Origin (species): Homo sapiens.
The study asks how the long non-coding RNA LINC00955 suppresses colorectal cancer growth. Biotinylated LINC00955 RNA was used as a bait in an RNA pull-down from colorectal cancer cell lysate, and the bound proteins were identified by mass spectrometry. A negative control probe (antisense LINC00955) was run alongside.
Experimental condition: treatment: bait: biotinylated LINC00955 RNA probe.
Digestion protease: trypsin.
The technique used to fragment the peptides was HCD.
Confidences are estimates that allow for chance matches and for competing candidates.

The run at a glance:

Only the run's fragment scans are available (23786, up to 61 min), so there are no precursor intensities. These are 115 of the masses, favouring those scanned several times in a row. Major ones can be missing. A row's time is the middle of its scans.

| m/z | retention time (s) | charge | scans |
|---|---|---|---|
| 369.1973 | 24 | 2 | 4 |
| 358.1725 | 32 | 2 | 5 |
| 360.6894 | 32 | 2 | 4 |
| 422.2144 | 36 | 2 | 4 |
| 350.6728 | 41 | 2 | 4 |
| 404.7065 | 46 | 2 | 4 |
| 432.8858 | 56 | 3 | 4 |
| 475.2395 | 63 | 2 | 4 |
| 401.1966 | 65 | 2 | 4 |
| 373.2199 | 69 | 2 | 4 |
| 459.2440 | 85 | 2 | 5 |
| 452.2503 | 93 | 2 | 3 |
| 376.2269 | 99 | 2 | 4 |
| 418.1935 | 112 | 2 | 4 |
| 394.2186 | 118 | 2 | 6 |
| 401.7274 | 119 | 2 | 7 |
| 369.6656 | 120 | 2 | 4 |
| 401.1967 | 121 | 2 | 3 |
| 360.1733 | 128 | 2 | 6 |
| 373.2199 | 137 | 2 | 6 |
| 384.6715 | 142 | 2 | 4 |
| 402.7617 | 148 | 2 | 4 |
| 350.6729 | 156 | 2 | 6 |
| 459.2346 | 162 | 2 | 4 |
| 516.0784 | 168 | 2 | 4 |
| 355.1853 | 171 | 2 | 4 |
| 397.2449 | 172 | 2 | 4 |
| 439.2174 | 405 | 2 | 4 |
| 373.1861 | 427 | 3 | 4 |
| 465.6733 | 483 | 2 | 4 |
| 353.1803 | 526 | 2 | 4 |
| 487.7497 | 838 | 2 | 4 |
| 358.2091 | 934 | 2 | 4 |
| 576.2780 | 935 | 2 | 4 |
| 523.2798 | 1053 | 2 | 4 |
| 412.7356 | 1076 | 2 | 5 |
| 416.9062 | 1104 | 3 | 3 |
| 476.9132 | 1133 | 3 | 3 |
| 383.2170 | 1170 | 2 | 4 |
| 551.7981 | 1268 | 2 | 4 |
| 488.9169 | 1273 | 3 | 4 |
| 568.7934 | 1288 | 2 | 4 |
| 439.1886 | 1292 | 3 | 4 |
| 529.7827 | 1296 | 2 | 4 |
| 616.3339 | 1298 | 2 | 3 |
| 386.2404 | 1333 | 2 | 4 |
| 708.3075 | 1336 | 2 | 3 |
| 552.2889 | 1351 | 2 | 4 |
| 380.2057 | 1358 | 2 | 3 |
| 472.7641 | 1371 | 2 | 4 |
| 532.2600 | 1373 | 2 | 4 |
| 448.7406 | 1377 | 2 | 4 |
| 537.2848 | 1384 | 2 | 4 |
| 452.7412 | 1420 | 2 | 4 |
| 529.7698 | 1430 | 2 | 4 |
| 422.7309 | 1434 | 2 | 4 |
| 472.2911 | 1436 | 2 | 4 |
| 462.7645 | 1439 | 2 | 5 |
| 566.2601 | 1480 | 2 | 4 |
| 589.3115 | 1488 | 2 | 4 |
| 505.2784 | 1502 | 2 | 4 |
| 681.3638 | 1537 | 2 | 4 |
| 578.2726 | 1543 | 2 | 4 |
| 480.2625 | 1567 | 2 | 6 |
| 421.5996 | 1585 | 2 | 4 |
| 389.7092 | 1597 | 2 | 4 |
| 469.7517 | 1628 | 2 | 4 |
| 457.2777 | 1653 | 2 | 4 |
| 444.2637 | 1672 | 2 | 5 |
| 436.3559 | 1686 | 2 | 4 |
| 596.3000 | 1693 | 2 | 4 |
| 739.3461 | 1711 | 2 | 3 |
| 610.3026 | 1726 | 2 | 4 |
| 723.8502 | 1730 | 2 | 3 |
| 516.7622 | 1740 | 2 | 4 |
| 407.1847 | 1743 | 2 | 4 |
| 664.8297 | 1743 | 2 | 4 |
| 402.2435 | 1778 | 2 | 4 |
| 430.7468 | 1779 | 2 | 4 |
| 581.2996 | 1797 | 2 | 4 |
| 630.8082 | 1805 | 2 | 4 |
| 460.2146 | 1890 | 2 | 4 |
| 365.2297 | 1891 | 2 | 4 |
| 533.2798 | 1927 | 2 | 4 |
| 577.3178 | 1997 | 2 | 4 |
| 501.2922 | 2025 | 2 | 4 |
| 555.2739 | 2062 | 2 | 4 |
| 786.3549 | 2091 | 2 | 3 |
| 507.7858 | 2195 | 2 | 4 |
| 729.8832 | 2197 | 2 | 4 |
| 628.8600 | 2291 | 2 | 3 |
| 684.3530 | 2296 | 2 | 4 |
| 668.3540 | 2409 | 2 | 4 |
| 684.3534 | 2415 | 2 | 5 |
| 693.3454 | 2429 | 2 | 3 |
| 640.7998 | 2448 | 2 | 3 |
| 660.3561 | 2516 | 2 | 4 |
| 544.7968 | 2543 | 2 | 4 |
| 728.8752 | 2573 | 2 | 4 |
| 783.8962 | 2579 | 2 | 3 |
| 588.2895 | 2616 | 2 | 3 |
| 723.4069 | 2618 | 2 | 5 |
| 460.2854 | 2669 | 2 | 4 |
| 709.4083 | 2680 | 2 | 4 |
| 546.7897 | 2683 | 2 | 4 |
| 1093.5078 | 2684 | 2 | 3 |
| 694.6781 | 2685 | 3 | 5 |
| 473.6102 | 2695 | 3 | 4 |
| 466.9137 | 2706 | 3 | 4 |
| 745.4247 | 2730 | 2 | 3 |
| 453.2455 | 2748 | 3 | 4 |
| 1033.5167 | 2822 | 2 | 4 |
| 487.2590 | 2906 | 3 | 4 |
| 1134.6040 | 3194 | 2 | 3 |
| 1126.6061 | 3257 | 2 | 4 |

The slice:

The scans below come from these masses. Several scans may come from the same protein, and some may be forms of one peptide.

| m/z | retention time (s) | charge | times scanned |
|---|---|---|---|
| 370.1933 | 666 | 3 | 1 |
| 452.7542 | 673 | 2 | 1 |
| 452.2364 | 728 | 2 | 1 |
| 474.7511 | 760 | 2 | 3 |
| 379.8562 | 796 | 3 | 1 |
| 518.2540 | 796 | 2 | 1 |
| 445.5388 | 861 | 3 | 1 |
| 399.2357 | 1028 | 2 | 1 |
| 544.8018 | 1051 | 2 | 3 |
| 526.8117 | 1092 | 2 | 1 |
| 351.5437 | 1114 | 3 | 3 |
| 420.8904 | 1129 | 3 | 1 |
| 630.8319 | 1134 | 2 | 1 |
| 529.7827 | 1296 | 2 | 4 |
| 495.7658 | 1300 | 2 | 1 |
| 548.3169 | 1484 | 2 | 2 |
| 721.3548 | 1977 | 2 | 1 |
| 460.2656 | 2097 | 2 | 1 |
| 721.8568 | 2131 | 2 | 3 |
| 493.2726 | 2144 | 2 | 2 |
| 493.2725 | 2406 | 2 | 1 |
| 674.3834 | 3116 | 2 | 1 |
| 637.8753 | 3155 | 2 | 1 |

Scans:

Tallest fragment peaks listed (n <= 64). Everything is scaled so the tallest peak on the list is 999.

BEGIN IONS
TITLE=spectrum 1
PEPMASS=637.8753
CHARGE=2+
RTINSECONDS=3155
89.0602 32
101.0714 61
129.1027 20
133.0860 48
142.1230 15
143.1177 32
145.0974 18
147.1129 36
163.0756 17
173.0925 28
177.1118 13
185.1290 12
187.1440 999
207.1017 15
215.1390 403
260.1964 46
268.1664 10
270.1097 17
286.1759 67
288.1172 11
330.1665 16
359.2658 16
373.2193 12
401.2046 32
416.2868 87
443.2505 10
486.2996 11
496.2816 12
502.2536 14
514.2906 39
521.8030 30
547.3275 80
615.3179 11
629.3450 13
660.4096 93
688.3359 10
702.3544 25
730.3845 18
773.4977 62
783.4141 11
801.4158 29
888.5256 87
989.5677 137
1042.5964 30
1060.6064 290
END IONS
Rank 1: TLATDILMGVLK, almost certain, 99%
Fragment assignments: 129.1027: y1-H2O; 145.0974: internal-AT-CO; 147.1129: y1; 173.0925: internal-AT; 185.1290: internal-LA; 187.1440: a2; 215.1390: b2; 260.1964: y2; 268.1664: b3-H2O; 270.1097: internal-ATD-H2O; 286.1759: b3; 288.1172: internal-ATD; 330.1665: internal-TDI; 359.2658: y3; 401.2046: internal-LATD; 416.2868: y4; 443.2505: internal-TDIL; 502.2536: b5; 521.8030: y10-H2O++; 547.3275: y5; 660.4096: y6; 773.4977: y7; 888.5256: y8; 989.5677: y9; 1042.5964: y10-H2O; 1060.6064: y10

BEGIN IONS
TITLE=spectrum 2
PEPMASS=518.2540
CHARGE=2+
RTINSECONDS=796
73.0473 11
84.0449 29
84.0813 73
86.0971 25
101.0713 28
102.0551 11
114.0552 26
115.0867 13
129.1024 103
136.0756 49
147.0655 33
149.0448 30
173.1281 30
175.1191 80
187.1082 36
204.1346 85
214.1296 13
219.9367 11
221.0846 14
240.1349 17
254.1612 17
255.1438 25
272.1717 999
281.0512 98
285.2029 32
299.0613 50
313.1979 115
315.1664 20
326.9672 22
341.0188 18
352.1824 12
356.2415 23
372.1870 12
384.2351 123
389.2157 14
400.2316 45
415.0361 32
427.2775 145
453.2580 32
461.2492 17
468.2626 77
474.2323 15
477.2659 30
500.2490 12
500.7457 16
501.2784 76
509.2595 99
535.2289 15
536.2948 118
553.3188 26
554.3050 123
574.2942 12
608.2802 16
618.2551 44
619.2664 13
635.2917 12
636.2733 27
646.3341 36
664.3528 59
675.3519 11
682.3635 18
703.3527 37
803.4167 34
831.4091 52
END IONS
Rank 1: RGVAC[Trioxidation]TQPR, highly likely, 90%
Fragment assignments: 84.0449: imm Q-NH3; 101.0713: imm Q; 175.1191: y1; 214.1296: b2; 254.1612: y2-H2O; 255.1438: y2-NH3; 272.1717: y2; 285.2029: a3; 313.1979: b3; 356.2415: a4; 384.2351: b4; 400.2316: y3; 501.2784: y4; 535.2289: b5; 608.2802: a6; 636.2733: b6

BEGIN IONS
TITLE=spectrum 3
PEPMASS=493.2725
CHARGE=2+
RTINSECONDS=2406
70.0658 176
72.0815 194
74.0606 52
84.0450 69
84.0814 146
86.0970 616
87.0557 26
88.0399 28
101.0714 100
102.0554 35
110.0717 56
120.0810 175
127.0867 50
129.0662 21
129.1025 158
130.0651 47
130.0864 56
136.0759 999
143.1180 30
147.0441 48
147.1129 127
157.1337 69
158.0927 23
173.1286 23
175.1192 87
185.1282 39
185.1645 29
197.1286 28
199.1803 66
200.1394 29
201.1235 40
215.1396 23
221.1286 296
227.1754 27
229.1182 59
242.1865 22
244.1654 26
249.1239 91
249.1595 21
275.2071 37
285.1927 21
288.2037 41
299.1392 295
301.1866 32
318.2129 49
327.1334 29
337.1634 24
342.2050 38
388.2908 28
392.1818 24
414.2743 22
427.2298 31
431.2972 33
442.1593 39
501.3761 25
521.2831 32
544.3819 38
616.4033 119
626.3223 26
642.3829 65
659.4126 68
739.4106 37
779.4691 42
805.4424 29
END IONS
Rank 1: YYDILK[Carbamyl]K, more likely than not, 75%; or another sequence or form, less likely, 25%
Fragment assignments: 84.0814: imm K-NH3; 86.0970: imm L/I; 88.0399: imm D; 129.1025: y1-H2O; 130.0864: y1-NH3; 136.0759: imm Y; 147.1129: y1; 199.1803: internal-IL-CO; 201.1235: internal-DI-CO; 227.1754: internal-IL; 229.1182: internal-DI; 285.1927: internal-LK[Carbamyl]; 299.1392: a2; 301.1866: y2-NH3; 318.2129: y2; 327.1334: b2; 392.1818: internal-YDI; 414.2743: y3-NH3; 431.2972: y3; 442.1593: b3; 544.3819: y4; 642.3829: y5-NH3; 659.4126: y5; 805.4424: y6-NH3

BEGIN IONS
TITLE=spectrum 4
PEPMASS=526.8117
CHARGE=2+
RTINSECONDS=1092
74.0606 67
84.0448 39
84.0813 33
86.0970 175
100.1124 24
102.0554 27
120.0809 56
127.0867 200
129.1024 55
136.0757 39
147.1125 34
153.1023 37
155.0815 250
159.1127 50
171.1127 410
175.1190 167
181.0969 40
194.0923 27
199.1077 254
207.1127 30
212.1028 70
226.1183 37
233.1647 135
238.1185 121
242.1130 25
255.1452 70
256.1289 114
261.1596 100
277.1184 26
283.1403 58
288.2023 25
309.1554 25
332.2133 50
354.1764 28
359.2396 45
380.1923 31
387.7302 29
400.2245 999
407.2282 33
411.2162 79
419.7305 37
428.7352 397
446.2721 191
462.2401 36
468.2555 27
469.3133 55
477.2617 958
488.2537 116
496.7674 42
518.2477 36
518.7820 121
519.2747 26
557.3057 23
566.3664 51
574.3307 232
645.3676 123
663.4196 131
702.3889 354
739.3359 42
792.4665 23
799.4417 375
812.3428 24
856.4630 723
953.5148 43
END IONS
Rank 1: IFEPPPPKK, highly likely, 90%
Fragment assignments: 84.0448: imm E-H2O; 84.0813: imm K-NH3; 86.0970: imm L/I; 102.0554: imm E; 120.0809: imm F; 129.1024: y1-H2O; 147.1125: y1; 233.1647: a2; 261.1596: b2; 332.2133: y6++; 387.7302: y7-H2O++; 469.3133: y4; 566.3664: y5; 663.4196: y6; 792.4665: y7
Likely co-fragmented peptide: TPGPGAQSALR (2+, m/z 527.79): 175.1190: y1; 199.1077: b2; 256.1289: b3; 288.2023: y2; 359.2396: y3; 446.2721: y4; 574.3307: y5; 645.3676: y6; 702.3889: y7; 799.4417: y8; 856.4630: y9; 953.5148: y10

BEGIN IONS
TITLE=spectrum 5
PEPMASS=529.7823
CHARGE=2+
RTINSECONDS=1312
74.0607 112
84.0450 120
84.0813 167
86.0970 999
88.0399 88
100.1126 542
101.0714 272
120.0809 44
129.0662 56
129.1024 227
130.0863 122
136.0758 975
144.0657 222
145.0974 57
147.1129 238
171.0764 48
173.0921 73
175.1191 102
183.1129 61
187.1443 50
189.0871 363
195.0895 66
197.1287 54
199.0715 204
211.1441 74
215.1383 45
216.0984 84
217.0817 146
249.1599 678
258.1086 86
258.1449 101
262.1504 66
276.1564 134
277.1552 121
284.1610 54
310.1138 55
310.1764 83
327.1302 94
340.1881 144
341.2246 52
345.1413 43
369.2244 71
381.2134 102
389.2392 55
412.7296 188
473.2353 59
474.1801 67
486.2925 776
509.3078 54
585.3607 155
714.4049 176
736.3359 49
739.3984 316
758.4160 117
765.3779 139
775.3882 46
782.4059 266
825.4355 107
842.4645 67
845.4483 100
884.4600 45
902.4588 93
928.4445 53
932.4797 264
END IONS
Rank 1: LYTEK[Carbamyl]AYK, about even, 45%; or [Carbamyl]-LYTEKAYK, less likely, 5%; or another sequence or form, about even, 50%
Too few site-determining ions to place the modification firmly.
Fragment assignments (best match): 74.0607: imm T; 84.0450: imm E-H2O; 84.0813: imm K-NH3; 86.0970: imm L/I; 129.1024: y1-H2O; 130.0863: y1-NH3; 136.0758: imm Y; 147.1129: y1; 249.1599: a2; 277.1552: b2; 310.1764: y2; 381.2134: y3; 473.2353: y7++; 765.3779: y6-NH3; 782.4059: y6; 928.4445: y7-NH3

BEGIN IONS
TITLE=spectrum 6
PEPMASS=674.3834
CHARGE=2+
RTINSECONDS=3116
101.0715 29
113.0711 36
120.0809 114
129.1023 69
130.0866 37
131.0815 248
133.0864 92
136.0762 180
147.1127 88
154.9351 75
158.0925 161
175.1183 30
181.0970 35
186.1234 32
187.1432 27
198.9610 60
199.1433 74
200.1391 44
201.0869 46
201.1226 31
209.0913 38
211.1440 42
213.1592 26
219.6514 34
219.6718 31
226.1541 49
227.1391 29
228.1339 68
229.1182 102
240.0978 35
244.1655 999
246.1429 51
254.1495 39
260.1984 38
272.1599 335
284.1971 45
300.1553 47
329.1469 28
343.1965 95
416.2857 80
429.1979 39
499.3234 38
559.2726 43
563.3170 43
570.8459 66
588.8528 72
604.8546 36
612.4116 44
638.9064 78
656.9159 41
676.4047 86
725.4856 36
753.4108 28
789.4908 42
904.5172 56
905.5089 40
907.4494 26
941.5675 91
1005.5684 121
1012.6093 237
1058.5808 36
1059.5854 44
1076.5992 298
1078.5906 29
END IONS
Against scan 1, this peptide measures about 73.02 Da heavier. Shared peaks include scan 1's y1, y2 and y4.
Rank 1: [Carbamidomethyl]-TLATDILM[Oxidation]GVLK, about even, 55%; or another sequence or form, about even, 45%
Fragment assignments: 129.1023: y1-H2O; 130.0866: y1-NH3; 131.0815: a1; 147.1127: y1; 201.1226: internal-DI-CO; 213.1592: internal-VL; 229.1182: internal-DI; 244.1655: a2; 254.1495: b2-H2O; 260.1984: y2; 272.1599: b2; 343.1965: b3; 416.2857: y4; 499.3234: y5-CH4SO; 559.2726: b5; 563.3170: y5; 612.4116: y6-CH4SO; 676.4047: y6; 725.4856: y7-CH4SO; 789.4908: y7; 904.5172: y8; 941.5675: y9-CH4SO; 1005.5684: y9; 1012.6093: y10-CH4SO; 1058.5808: y10-H2O; 1059.5854: y10-H2O isotope; 1076.5992: y10

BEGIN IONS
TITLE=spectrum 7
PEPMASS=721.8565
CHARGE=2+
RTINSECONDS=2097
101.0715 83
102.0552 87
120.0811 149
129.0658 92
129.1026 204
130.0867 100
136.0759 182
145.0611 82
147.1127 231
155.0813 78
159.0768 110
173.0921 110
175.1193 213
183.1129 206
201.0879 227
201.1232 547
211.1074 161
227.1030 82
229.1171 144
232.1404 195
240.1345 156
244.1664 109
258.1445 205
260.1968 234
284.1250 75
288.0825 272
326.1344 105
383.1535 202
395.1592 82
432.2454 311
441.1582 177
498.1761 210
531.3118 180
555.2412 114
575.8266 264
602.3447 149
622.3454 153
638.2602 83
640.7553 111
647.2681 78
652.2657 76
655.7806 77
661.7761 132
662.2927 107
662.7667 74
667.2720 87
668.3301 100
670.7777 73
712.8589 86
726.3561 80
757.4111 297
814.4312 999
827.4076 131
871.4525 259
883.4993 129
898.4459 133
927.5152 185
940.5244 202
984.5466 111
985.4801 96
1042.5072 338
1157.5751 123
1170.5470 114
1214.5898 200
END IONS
Rank 1: EVDD[Carbamidomethyl]LGPEVGDIK, about even, 40%; or EVDDLGPE[Carbamidomethyl]VGDIK, less likely, 20%; or EVD[Carbamidomethyl]DLGPEVGDIK, less likely, 15%; or another sequence or form, less likely, 25%
Too few site-determining ions to place the modification firmly.
Fragment assignments (best match): 102.0552: a1; 129.1026: y1-H2O; 130.0867: y1-NH3; 147.1127: y1; 201.1232: a2; 211.1074: b2-H2O; 229.1171: b2; 260.1968: y2; 284.1250: internal-GPE; 326.1344: b3-H2O; 432.2454: y4; 531.3118: y5; 757.4111: y7; 814.4312: y8; 927.5152: y9; 1214.5898: y11

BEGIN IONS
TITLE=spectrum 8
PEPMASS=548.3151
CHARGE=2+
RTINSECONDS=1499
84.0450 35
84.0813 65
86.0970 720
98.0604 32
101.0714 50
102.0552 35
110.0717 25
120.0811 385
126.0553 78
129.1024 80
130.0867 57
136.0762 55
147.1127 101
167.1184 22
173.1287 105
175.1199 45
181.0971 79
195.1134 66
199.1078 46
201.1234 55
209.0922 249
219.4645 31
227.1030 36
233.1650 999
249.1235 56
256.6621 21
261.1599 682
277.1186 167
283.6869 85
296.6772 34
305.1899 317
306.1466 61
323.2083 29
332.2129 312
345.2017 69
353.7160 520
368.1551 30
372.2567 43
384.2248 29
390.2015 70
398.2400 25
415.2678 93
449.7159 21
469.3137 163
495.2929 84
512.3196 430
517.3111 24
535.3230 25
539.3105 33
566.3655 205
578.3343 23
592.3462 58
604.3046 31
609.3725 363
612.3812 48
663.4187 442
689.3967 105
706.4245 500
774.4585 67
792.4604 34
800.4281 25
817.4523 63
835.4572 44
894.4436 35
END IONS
Against scan 4, the neutral mass is about 43.01 Da heavier. Recurring here: that scan's b2 and y1. Shifted by that mass, divided by the ion's charge: scan 4's y4 to 512.3196, y5 to 609.3725, y6 to 706.4245, y6++ to 353.7160.
Rank 1: IFEPPPPK[Carbamyl]K, highly likely, 90%
Fragment assignments: 84.0450: imm E-H2O; 84.0813: imm K-NH3; 86.0970: imm L/I; 102.0552: imm E; 120.0811: imm F; 129.1024: y1-H2O; 130.0867: y1-NH3; 147.1127: y1; 167.1184: internal-PP-CO; 195.1134: internal-PP; 199.1078: internal-EP-CO; 209.0922: internal-EP-H2O; 227.1030: internal-EP; 233.1650: a2; 249.1235: internal-FE-CO; 256.6621: y4++; 261.1599: b2; 277.1186: internal-FE; 296.6772: y5-NH3++; 305.1899: y5++; 345.2017: y6-NH3++; 353.7160: y6++; 390.2015: b3; 398.2400: y3-NH3; 415.2678: y3; 495.2929: y4-NH3; 512.3196: y4; 539.3105: p-H2O++; 592.3462: y5-NH3; 609.3725: y5; 689.3967: y6-NH3; 706.4245: y6; 817.4523: y7-H2O

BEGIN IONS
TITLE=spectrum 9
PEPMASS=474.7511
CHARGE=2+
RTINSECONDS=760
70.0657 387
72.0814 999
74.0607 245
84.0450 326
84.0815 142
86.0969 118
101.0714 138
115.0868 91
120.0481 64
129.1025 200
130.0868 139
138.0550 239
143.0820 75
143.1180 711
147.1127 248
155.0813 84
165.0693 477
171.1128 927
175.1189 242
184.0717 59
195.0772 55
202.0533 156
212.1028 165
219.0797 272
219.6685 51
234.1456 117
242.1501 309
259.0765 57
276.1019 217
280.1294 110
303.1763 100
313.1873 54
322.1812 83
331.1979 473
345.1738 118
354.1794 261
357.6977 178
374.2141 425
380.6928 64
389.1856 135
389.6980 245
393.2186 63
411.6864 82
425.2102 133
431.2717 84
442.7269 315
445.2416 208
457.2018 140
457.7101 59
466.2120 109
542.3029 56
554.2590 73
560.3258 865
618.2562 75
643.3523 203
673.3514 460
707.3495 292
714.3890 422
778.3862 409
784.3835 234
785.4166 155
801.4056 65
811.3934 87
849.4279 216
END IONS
Rank 1: VAAM[Oxidation]SVAQR, almost certain, 99%
Fragment assignments: 72.0814: imm V; 84.0450: imm Q-NH3; 101.0714: imm Q; 115.0868: internal-AA-CO; 143.0820: internal-AA; 143.1180: a2; 171.1128: b2; 175.1189: y1; 219.0797: internal-AM[Oxidation]; 242.1501: b3; 303.1763: y2; 322.1812: y6-CH4SO++; 345.1738: y6-H2O++; 354.1794: y6++; 357.6977: y7-CH4SO++; 374.2141: y3; 380.6928: y7-H2O++; 389.1856: b4; 389.6980: y7++; 542.3029: y5-H2O; 643.3523: y6-CH4SO; 707.3495: y6; 714.3890: y7-CH4SO; 778.3862: y7; 849.4279: y8
Likely co-fragmented peptide: M[Oxidation]QLDNPSK (2+, m/z 474.73): 147.1127: y1; 234.1456: y2; 276.1019: b2; 331.1979: y3; 445.2416: y4; 618.2562: b5; 673.3514: y6; 801.4056: y7

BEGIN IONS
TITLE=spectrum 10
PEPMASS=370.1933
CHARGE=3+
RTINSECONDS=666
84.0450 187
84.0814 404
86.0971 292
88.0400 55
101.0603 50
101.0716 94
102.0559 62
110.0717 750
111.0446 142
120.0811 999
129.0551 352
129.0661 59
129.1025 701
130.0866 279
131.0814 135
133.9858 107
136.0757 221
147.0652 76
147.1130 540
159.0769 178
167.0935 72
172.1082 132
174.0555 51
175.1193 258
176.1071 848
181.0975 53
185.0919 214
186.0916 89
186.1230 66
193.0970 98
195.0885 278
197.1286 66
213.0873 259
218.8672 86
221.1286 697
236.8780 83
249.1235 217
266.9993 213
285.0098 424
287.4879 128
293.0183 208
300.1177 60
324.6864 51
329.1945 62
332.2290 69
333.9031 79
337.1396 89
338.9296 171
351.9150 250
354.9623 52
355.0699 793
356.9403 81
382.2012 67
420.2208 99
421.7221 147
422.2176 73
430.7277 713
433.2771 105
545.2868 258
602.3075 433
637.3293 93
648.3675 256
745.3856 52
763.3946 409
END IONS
Rank 1: FTPDSQTGKK, almost certain, 99%
Fragment assignments: 84.0450: imm Q-NH3; 84.0814: imm K-NH3; 88.0400: imm D; 101.0716: imm Q; 120.0811: imm F; 129.1025: y1-H2O; 130.0866: y1-NH3; 147.1130: y1; 221.1286: a2; 249.1235: b2; 287.4879: y8+++; 300.1177: internal-PDS; 324.6864: y6++; 332.2290: y3; 382.2012: y7++; 421.7221: y8-H2O++; 422.2176: y8-NH3++; 430.7277: y8++; 433.2771: y4; 648.3675: y6; 745.3856: y7-H2O; 763.3946: y7

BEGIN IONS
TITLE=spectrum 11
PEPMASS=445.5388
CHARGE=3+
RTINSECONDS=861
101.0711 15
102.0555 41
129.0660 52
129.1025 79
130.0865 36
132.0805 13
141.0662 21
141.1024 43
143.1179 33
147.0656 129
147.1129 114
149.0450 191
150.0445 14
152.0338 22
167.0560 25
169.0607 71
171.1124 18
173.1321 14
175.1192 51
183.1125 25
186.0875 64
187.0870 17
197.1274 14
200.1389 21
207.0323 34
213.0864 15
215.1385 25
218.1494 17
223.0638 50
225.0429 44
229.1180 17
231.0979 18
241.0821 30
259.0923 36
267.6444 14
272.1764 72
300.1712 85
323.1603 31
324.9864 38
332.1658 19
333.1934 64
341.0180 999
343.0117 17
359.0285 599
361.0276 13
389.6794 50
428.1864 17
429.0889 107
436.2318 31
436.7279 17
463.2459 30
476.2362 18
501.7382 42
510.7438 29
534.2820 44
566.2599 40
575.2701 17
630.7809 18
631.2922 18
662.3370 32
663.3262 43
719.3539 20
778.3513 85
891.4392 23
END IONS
Rank 1: GQEEIDEAC[Carbamidomethyl]KR, almost certain, 99%
Fragment assignments: 101.0711: imm Q; 102.0555: imm E; 169.0607: b2-NH3; 175.1192: y1; 186.0875: b2; 267.6444: y4++; 323.1603: y5-H2O++; 332.1658: y5++; 389.6794: y6++; 463.2459: y3; 501.7382: y8-H2O++; 510.7438: y8++; 534.2820: y4; 566.2599: y9-H2O++; 575.2701: y9++; 630.7809: y10-NH3++; 663.3262: y5; 778.3513: y6; 891.4392: y7

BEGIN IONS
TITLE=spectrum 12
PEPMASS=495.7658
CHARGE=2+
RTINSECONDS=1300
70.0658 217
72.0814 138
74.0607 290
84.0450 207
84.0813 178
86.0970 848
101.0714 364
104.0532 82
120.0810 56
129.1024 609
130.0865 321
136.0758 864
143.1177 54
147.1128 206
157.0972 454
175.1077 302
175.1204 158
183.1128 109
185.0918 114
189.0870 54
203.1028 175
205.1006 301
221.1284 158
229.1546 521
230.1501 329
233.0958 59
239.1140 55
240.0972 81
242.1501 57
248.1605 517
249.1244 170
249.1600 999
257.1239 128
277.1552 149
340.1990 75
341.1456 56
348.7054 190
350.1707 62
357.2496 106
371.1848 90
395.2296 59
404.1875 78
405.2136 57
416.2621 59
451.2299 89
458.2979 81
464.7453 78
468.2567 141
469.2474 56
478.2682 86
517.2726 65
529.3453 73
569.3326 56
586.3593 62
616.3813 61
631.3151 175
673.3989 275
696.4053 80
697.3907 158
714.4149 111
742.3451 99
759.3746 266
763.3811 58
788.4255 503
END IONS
Rank 1: TTDGSLQIR, almost certain, 99%
Fragment assignments: 74.0607: a1; 84.0450: imm Q-NH3; 86.0970: imm L/I; 101.0714: imm Q; 175.1077: a2; 175.1204: y1; 185.0918: b2-H2O; 203.1028: b2; 416.2621: y3; 529.3453: y4; 616.3813: y5; 673.3989: y6; 788.4255: y7

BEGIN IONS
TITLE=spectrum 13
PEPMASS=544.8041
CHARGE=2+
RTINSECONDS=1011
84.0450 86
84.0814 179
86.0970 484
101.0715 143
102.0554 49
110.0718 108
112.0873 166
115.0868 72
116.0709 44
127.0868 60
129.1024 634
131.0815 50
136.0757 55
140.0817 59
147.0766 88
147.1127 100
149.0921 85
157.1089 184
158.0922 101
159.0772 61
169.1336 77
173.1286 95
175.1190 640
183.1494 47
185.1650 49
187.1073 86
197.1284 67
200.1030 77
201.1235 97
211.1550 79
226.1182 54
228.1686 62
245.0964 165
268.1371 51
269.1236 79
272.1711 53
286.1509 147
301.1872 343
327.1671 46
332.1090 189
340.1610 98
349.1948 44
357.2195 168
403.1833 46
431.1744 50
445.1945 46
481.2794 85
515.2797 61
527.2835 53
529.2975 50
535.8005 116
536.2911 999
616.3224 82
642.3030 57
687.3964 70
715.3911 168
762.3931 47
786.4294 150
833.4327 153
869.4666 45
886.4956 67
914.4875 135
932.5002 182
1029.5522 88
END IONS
Rank 1: RVAAMSVAQR, almost certain, 99%
Fragment assignments: 84.0450: imm Q-NH3; 101.0715: imm Q; 112.0873: imm R-NH3; 157.1089: y1-H2O; 158.0922: y1-NH3; 175.1190: y1; 286.1509: y2-NH3; 349.1948: b7-H2O++; 529.2975: b5; 535.8005: p-H2O++; 536.2911: p-NH3++; 616.3224: b6; 687.3964: a7; 715.3911: b7; 762.3931: y7; 786.4294: b8; 833.4327: y8; 886.4956: a9; 914.4875: b9; 932.5002: y9

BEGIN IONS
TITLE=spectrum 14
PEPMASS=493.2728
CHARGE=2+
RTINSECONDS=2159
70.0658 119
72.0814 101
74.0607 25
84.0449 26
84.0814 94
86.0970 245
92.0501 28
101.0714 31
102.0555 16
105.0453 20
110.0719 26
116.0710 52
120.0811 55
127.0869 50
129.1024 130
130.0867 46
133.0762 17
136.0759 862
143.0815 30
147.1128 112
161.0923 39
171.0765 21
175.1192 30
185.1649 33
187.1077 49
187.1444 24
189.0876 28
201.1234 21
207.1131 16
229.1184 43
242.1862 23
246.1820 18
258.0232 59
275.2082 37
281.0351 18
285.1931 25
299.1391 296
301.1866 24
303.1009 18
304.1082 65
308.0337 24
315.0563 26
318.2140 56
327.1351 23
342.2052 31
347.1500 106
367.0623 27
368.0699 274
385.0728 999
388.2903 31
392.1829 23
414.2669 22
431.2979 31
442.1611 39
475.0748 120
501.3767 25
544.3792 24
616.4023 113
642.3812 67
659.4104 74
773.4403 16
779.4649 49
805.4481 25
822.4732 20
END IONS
Rank 1: YYDILK[Carbamyl]K, more likely than not, 75%; or another sequence or form, less likely, 25%
Fragment assignments: 84.0814: imm K-NH3; 86.0970: imm L/I; 129.1024: y1-H2O; 130.0867: y1-NH3; 136.0759: imm Y; 147.1128: y1; 299.1391: a2; 301.1866: y2-NH3; 318.2140: y2; 327.1351: b2; 342.2052: internal-DIL; 392.1829: internal-YDI; 414.2669: y3-NH3; 431.2979: y3; 442.1611: b3; 544.3792: y4; 642.3812: y5-NH3; 659.4104: y5; 805.4481: y6-NH3; 822.4732: y6

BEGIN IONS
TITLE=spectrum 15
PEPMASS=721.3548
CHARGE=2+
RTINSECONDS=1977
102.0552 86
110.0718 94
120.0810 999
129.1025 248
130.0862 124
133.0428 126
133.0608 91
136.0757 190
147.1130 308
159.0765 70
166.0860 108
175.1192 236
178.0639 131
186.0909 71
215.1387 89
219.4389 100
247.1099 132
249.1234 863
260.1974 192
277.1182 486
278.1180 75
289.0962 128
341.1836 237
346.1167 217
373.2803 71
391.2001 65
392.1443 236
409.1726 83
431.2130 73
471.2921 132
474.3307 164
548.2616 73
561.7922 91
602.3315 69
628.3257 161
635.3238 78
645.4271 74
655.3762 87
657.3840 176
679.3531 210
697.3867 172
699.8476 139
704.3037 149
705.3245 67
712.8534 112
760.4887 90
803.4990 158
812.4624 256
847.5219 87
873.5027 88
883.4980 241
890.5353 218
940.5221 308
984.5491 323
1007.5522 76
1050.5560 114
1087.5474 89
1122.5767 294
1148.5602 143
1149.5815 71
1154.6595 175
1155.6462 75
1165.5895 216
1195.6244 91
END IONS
Rank 1: FEDC[Carbamidomethyl]SSAK[Carbamyl]TILK, highly likely, 90%
Fragment assignments: 102.0552: imm E; 120.0810: imm F; 129.1025: y1-H2O; 130.0862: y1-NH3; 133.0428: imm C(cam); 147.1130: y1; 159.0765: internal-SA; 215.1387: internal-TI; 249.1234: a2; 260.1974: y2; 277.1182: b2; 373.2803: y3; 392.1443: b3; 474.3307: y4; 645.4271: y5; 803.4990: y7; 873.5027: y8-NH3; 890.5353: y8; 1050.5560: y9; 1148.5602: y10-NH3; 1165.5895: y10

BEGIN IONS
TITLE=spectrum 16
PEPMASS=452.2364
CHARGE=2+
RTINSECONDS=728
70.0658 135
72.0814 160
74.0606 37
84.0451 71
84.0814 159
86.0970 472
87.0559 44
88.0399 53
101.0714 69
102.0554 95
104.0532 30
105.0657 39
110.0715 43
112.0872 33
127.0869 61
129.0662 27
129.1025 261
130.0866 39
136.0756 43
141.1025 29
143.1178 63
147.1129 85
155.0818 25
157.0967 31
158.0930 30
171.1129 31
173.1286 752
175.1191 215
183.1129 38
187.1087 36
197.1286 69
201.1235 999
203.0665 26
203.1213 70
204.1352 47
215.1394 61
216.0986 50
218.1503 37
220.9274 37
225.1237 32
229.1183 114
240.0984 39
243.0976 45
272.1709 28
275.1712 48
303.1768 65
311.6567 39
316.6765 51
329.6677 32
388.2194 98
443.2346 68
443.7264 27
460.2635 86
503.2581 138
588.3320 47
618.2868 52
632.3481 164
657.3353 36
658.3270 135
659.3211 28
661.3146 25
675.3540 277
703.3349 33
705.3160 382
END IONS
Rank 1: DISQNK[Carbamyl]R, highly likely, 90%
Fragment assignments: 84.0451: imm Q-NH3; 86.0970: imm L/I; 87.0559: imm N; 88.0399: a1; 101.0714: imm Q; 112.0872: imm R-NH3; 158.0930: y1-NH3; 175.1191: y1; 201.1235: a2; 229.1183: b2; 329.6677: y5-NH3++; 443.2346: p-H2O++; 443.7264: p-NH3++; 460.2635: y3; 658.3270: y5-NH3; 675.3540: y5

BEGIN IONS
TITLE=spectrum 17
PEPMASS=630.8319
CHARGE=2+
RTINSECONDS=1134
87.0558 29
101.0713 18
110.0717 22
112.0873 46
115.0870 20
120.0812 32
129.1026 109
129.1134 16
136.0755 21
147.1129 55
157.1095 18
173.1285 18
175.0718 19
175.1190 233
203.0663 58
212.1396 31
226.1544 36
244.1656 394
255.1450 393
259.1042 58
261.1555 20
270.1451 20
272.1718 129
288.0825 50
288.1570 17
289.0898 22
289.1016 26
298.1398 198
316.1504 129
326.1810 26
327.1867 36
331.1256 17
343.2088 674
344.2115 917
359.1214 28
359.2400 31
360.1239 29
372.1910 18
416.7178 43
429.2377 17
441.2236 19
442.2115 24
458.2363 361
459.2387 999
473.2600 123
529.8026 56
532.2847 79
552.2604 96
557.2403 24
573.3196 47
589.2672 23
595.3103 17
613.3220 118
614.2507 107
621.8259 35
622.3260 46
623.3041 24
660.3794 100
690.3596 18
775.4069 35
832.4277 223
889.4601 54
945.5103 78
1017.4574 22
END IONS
Rank 1: DSLLGDKGQTAR, almost certain, 99%
Fragment assignments: 101.0713: imm Q; 112.0873: imm R-NH3; 129.1134: imm R; 157.1095: y1-H2O; 175.0718: a2; 175.1190: y1; 203.0663: b2; 288.1570: a3; 298.1398: b3-H2O; 316.1504: b3; 416.7178: y8++; 429.2377: b4; 458.2363: y4-NH3; 473.2600: y9++; 529.8026: y10++; 532.2847: y5; 573.3196: y11++; 621.8259: p-H2O++; 622.3260: p-H2O++ isotope; 660.3794: y6; 775.4069: y7; 832.4277: y8; 945.5103: y9

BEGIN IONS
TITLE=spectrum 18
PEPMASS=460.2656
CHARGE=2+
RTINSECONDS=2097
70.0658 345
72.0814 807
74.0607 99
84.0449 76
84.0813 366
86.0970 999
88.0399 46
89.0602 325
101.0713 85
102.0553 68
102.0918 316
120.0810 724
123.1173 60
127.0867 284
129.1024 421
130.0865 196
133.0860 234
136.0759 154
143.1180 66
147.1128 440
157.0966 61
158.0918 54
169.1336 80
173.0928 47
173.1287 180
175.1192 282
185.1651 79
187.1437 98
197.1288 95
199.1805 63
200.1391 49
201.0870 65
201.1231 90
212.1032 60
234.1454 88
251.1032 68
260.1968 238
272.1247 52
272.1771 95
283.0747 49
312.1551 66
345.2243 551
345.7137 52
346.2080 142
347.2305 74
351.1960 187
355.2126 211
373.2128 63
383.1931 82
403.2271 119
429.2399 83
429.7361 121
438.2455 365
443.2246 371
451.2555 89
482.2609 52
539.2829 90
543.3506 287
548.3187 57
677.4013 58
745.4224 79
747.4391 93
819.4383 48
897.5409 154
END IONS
Rank 1: KEK[Carbamyl]SGSLK, less likely, 25%; or K[Carbamyl]EKSGSLK, less likely, 15%; or another sequence or form, about even, 60%
Too few site-determining ions to place the modification firmly.
Fragment assignments (best match): 84.0449: imm E-H2O; 84.0813: imm K-NH3; 86.0970: imm L/I; 102.0553: imm E; 129.1024: y1-H2O; 130.0865: y1-NH3; 147.1128: y1; 260.1968: y2; 347.2305: y3; 429.2399: b3; 451.2555: p-H2O++

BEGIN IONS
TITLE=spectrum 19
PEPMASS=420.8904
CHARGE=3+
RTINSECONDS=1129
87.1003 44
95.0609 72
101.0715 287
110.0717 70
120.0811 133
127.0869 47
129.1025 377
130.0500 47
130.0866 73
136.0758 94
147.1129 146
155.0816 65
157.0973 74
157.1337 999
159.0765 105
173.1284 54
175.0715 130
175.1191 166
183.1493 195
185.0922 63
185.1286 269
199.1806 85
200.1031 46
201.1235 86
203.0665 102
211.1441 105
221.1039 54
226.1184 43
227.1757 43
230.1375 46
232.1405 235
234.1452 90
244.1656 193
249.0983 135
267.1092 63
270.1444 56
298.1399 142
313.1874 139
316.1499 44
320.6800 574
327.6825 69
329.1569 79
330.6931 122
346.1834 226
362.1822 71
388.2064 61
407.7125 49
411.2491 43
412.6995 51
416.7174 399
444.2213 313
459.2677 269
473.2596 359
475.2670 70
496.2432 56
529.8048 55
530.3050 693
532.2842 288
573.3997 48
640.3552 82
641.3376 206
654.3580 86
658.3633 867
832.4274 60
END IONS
Same neutral mass as scan 17, in a different charge state and at about the same time. The peaks in common include that scan's b2, b3, y1, y5, y8, y8++, y9++ and y10++.
Rank 1: DSLLGDKGQTAR, almost certain, 99%
Fragment assignments: 101.0715: imm Q; 175.0715: a2; 175.1191: y1; 203.0665: b2; 298.1399: b3-H2O; 316.1499: b3; 330.6931: y6++; 388.2064: y7++; 407.7125: y8-H2O++; 416.7174: y8++; 473.2596: y9++; 475.2670: y4; 529.8048: y10++; 532.2842: y5; 832.4274: y8

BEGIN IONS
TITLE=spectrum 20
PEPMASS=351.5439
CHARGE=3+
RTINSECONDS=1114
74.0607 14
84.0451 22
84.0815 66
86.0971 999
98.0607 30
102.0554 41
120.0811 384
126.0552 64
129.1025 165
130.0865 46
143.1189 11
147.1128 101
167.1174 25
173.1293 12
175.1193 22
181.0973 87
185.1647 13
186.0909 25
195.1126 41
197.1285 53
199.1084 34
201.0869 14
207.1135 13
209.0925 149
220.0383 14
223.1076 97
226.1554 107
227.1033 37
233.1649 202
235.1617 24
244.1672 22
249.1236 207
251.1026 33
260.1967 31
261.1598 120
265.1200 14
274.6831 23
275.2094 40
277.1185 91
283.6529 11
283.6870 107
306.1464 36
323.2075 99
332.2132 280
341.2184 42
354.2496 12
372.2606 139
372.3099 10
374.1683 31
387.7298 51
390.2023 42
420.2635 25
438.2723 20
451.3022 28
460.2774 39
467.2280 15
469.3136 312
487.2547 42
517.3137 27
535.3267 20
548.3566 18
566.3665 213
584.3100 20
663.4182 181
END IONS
The same neutral mass as scan 4, in a different charge state and at about the same time. The peaks in common include that scan's b2, y1, y4, y5, y6 and y6++.
Rank 1: IFEPPPPKK, almost certain, 99%
Fragment assignments: 74.0607: y1++; 84.0451: imm E-H2O; 84.0815: imm K-NH3; 86.0971: imm L/I; 102.0554: imm E; 120.0811: imm F; 129.1025: y1-H2O; 130.0865: y1-NH3; 147.1128: y1; 167.1174: internal-PP-CO; 195.1126: internal-PP; 199.1084: internal-EP-CO; 209.0925: internal-EP-H2O; 226.1554: internal-PK; 227.1033: internal-EP; 233.1649: a2; 235.1617: y4++; 249.1236: internal-FE-CO; 261.1598: b2; 275.2094: y2; 277.1185: internal-FE; 283.6870: y5++; 323.2075: internal-PPK; 332.2132: y6++; 354.2496: y3-H2O; 372.2606: y3; 374.1683: internal-FEP; 387.7298: y7-H2O++; 390.2023: b3; 420.2635: internal-PPPK; 451.3022: y4-H2O; 469.3136: y4; 487.2547: b4; 517.3137: internal-PPPPK; 566.3665: y5; 584.3100: b5; 663.4182: y6

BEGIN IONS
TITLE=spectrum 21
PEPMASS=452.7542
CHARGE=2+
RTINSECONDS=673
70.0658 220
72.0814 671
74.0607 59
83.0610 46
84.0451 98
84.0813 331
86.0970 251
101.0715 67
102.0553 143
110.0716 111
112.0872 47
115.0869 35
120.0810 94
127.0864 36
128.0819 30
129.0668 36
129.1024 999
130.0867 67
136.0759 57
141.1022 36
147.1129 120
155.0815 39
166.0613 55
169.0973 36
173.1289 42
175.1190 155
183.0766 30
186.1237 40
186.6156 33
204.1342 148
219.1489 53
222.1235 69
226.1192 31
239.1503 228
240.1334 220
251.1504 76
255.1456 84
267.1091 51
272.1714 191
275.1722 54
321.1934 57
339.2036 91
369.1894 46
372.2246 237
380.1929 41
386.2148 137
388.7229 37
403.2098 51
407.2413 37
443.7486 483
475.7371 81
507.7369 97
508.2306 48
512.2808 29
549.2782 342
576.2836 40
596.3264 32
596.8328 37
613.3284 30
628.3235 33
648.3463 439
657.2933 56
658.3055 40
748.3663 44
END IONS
Rank 1: QKVYNPR, almost certain, 99%
Fragment assignments: 70.0658: imm P; 72.0814: imm V; 84.0451: imm Q-NH3; 84.0813: imm K-NH3; 101.0715: a1; 112.0872: imm R-NH3; 136.0759: imm Y; 175.1190: y1; 239.1503: b2-H2O; 240.1334: b2-NH3; 255.1456: y2-NH3; 272.1714: y2; 339.2036: b3-NH3; 369.1894: y3-NH3; 386.2148: y3; 388.7229: y6++; 443.7486: p-H2O++; 549.2782: y4; 648.3463: y5
Likely co-fragmented peptide: VKIHEATGM[Oxidation]PAGK (3+, m/z 452.24): 147.1129: y1; 204.1342: y2; 275.1722: y3; 372.2246: y4; 576.2836: y6; 748.3663: y8

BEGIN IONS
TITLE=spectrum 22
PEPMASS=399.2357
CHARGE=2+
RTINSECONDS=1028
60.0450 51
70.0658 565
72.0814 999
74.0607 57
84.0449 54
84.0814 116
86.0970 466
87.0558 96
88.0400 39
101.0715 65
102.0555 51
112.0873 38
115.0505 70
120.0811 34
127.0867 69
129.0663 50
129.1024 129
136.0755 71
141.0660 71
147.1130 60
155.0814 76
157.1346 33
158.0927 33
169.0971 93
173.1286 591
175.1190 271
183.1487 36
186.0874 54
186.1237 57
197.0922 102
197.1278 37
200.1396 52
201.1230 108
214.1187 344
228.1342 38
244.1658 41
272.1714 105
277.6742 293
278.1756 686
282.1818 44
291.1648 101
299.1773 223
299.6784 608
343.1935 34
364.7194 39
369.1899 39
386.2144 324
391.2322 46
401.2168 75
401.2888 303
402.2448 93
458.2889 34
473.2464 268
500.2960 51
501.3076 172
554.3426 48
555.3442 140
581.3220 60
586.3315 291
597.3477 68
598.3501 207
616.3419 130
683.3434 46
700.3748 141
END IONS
Rank 1: none found

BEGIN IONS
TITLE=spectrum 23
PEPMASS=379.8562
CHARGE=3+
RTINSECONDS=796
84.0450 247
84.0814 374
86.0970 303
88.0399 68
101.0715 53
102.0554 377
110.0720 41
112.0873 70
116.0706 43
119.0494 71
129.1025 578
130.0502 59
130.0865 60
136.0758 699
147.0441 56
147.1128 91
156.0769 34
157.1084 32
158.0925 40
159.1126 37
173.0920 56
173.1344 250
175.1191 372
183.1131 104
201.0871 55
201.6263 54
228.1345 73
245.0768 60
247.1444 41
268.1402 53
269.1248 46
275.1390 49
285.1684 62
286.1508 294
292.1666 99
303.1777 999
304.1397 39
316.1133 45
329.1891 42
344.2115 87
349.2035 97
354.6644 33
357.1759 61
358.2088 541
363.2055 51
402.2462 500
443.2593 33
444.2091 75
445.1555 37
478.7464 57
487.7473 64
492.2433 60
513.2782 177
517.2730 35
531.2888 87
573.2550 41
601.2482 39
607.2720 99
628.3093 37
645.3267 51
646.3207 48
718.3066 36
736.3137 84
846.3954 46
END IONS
Rank 1: YKAEDEVQR, almost certain, 99%
Fragment assignments: 84.0450: imm E-H2O; 84.0814: imm K-NH3; 88.0399: imm D; 101.0715: imm Q; 102.0554: imm E; 112.0873: imm R-NH3; 136.0758: imm Y; 157.1084: y1-H2O; 158.0925: y1-NH3; 173.0920: internal-AE-CO; 175.1191: y1; 201.0871: internal-AE; 201.6263: y3++; 228.1345: internal-VQ; 245.0768: internal-ED; 275.1390: b2-NH3; 285.1684: y2-H2O; 286.1508: y2-NH3; 292.1666: b2; 303.1777: y2; 304.1397: b5++; 316.1133: internal-AED; 357.1759: internal-EVQ; 363.2055: b3; 402.2462: y3; 444.2091: internal-KAED; 445.1555: internal-AEDE; 478.7464: y8-H2O++; 487.7473: y8++; 492.2433: b4; 513.2782: y4-H2O; 531.2888: y4; 607.2720: b5; 628.3093: y5-H2O; 646.3207: y5; 718.3066: b6-H2O; 736.3137: b6; 846.3954: y7

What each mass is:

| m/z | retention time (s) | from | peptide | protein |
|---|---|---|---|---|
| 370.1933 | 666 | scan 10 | FTPDSQTGKK | WTAP |
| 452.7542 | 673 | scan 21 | QKVYNPR | DHX15 |
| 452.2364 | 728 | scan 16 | DISQNK[Carbamyl]R | HSPA1A (or a close relative) |
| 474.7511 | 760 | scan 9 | VAAM[Oxidation]SVAQR | DHX15 |
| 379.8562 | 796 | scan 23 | YKAEDEVQR | HSPA1A (or a close relative) |
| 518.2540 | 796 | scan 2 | RGVAC[Trioxidation]TQPR | DHX15 |
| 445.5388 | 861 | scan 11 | GQEEIDEAC[Carbamidomethyl]KR | DHX15 |
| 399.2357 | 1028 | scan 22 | no label | - |
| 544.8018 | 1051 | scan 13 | RVAAMSVAQR | DHX15 |
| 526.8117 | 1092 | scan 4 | IFEPPPPKK | DHX15 |
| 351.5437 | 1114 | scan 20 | IFEPPPPKK | DHX15 |
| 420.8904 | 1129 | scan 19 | DSLLGDKGQTAR | MCM7 |
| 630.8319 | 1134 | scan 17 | DSLLGDKGQTAR | MCM7 |
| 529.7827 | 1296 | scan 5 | LYTEK[Carbamyl]AYK (only a guess) | DHX15, if the peptide is right |
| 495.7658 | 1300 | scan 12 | TTDGSLQIR | FMR1 |
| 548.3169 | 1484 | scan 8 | IFEPPPPK[Carbamyl]K | DHX15 |
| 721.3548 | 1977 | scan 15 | FEDC[Carbamidomethyl]SSAK[Carbamyl]TILK | DHX15 |
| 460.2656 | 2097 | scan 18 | KEK[Carbamyl]SGSLK (only a guess) | CCNT2, if the peptide is right |
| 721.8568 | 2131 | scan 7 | EVDD[Carbamidomethyl]LGPEVGDIK (only a guess) | DHX15, if the peptide is right |
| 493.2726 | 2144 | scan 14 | YYDILK[Carbamyl]K (uncertain) | DHX15 (or a close relative), if the peptide is right |
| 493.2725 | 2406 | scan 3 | YYDILK[Carbamyl]K (uncertain) | DHX15 (or a close relative), if the peptide is right |
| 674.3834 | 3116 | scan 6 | [Carbamidomethyl]-TLATDILM[Oxidation]GVLK (uncertain) | DHX15, if the peptide is right |
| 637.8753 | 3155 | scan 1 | TLATDILMGVLK | DHX15 |

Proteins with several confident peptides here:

- Scans 1, 2, 4, 8, 9, 11, 13, 15, 20 and 21: 8 peptides of ATP-dependent RNA helicase DHX15 (DHX15, O43143). These scans cover residues 186-204, 223-234, 266-277, 358-368, 400-408 and 444-450 of its 795 residues. Scans 3, 5, 6, 7 and 14 may belong here too.
- Scans 16 and 23: 2 peptides of Heat shock 70 kDa protein 1A (HSPA1A, P0DMV8). These scans cover residues 252-258 and 525-533 of its 641 residues. Each could also come from a close relative.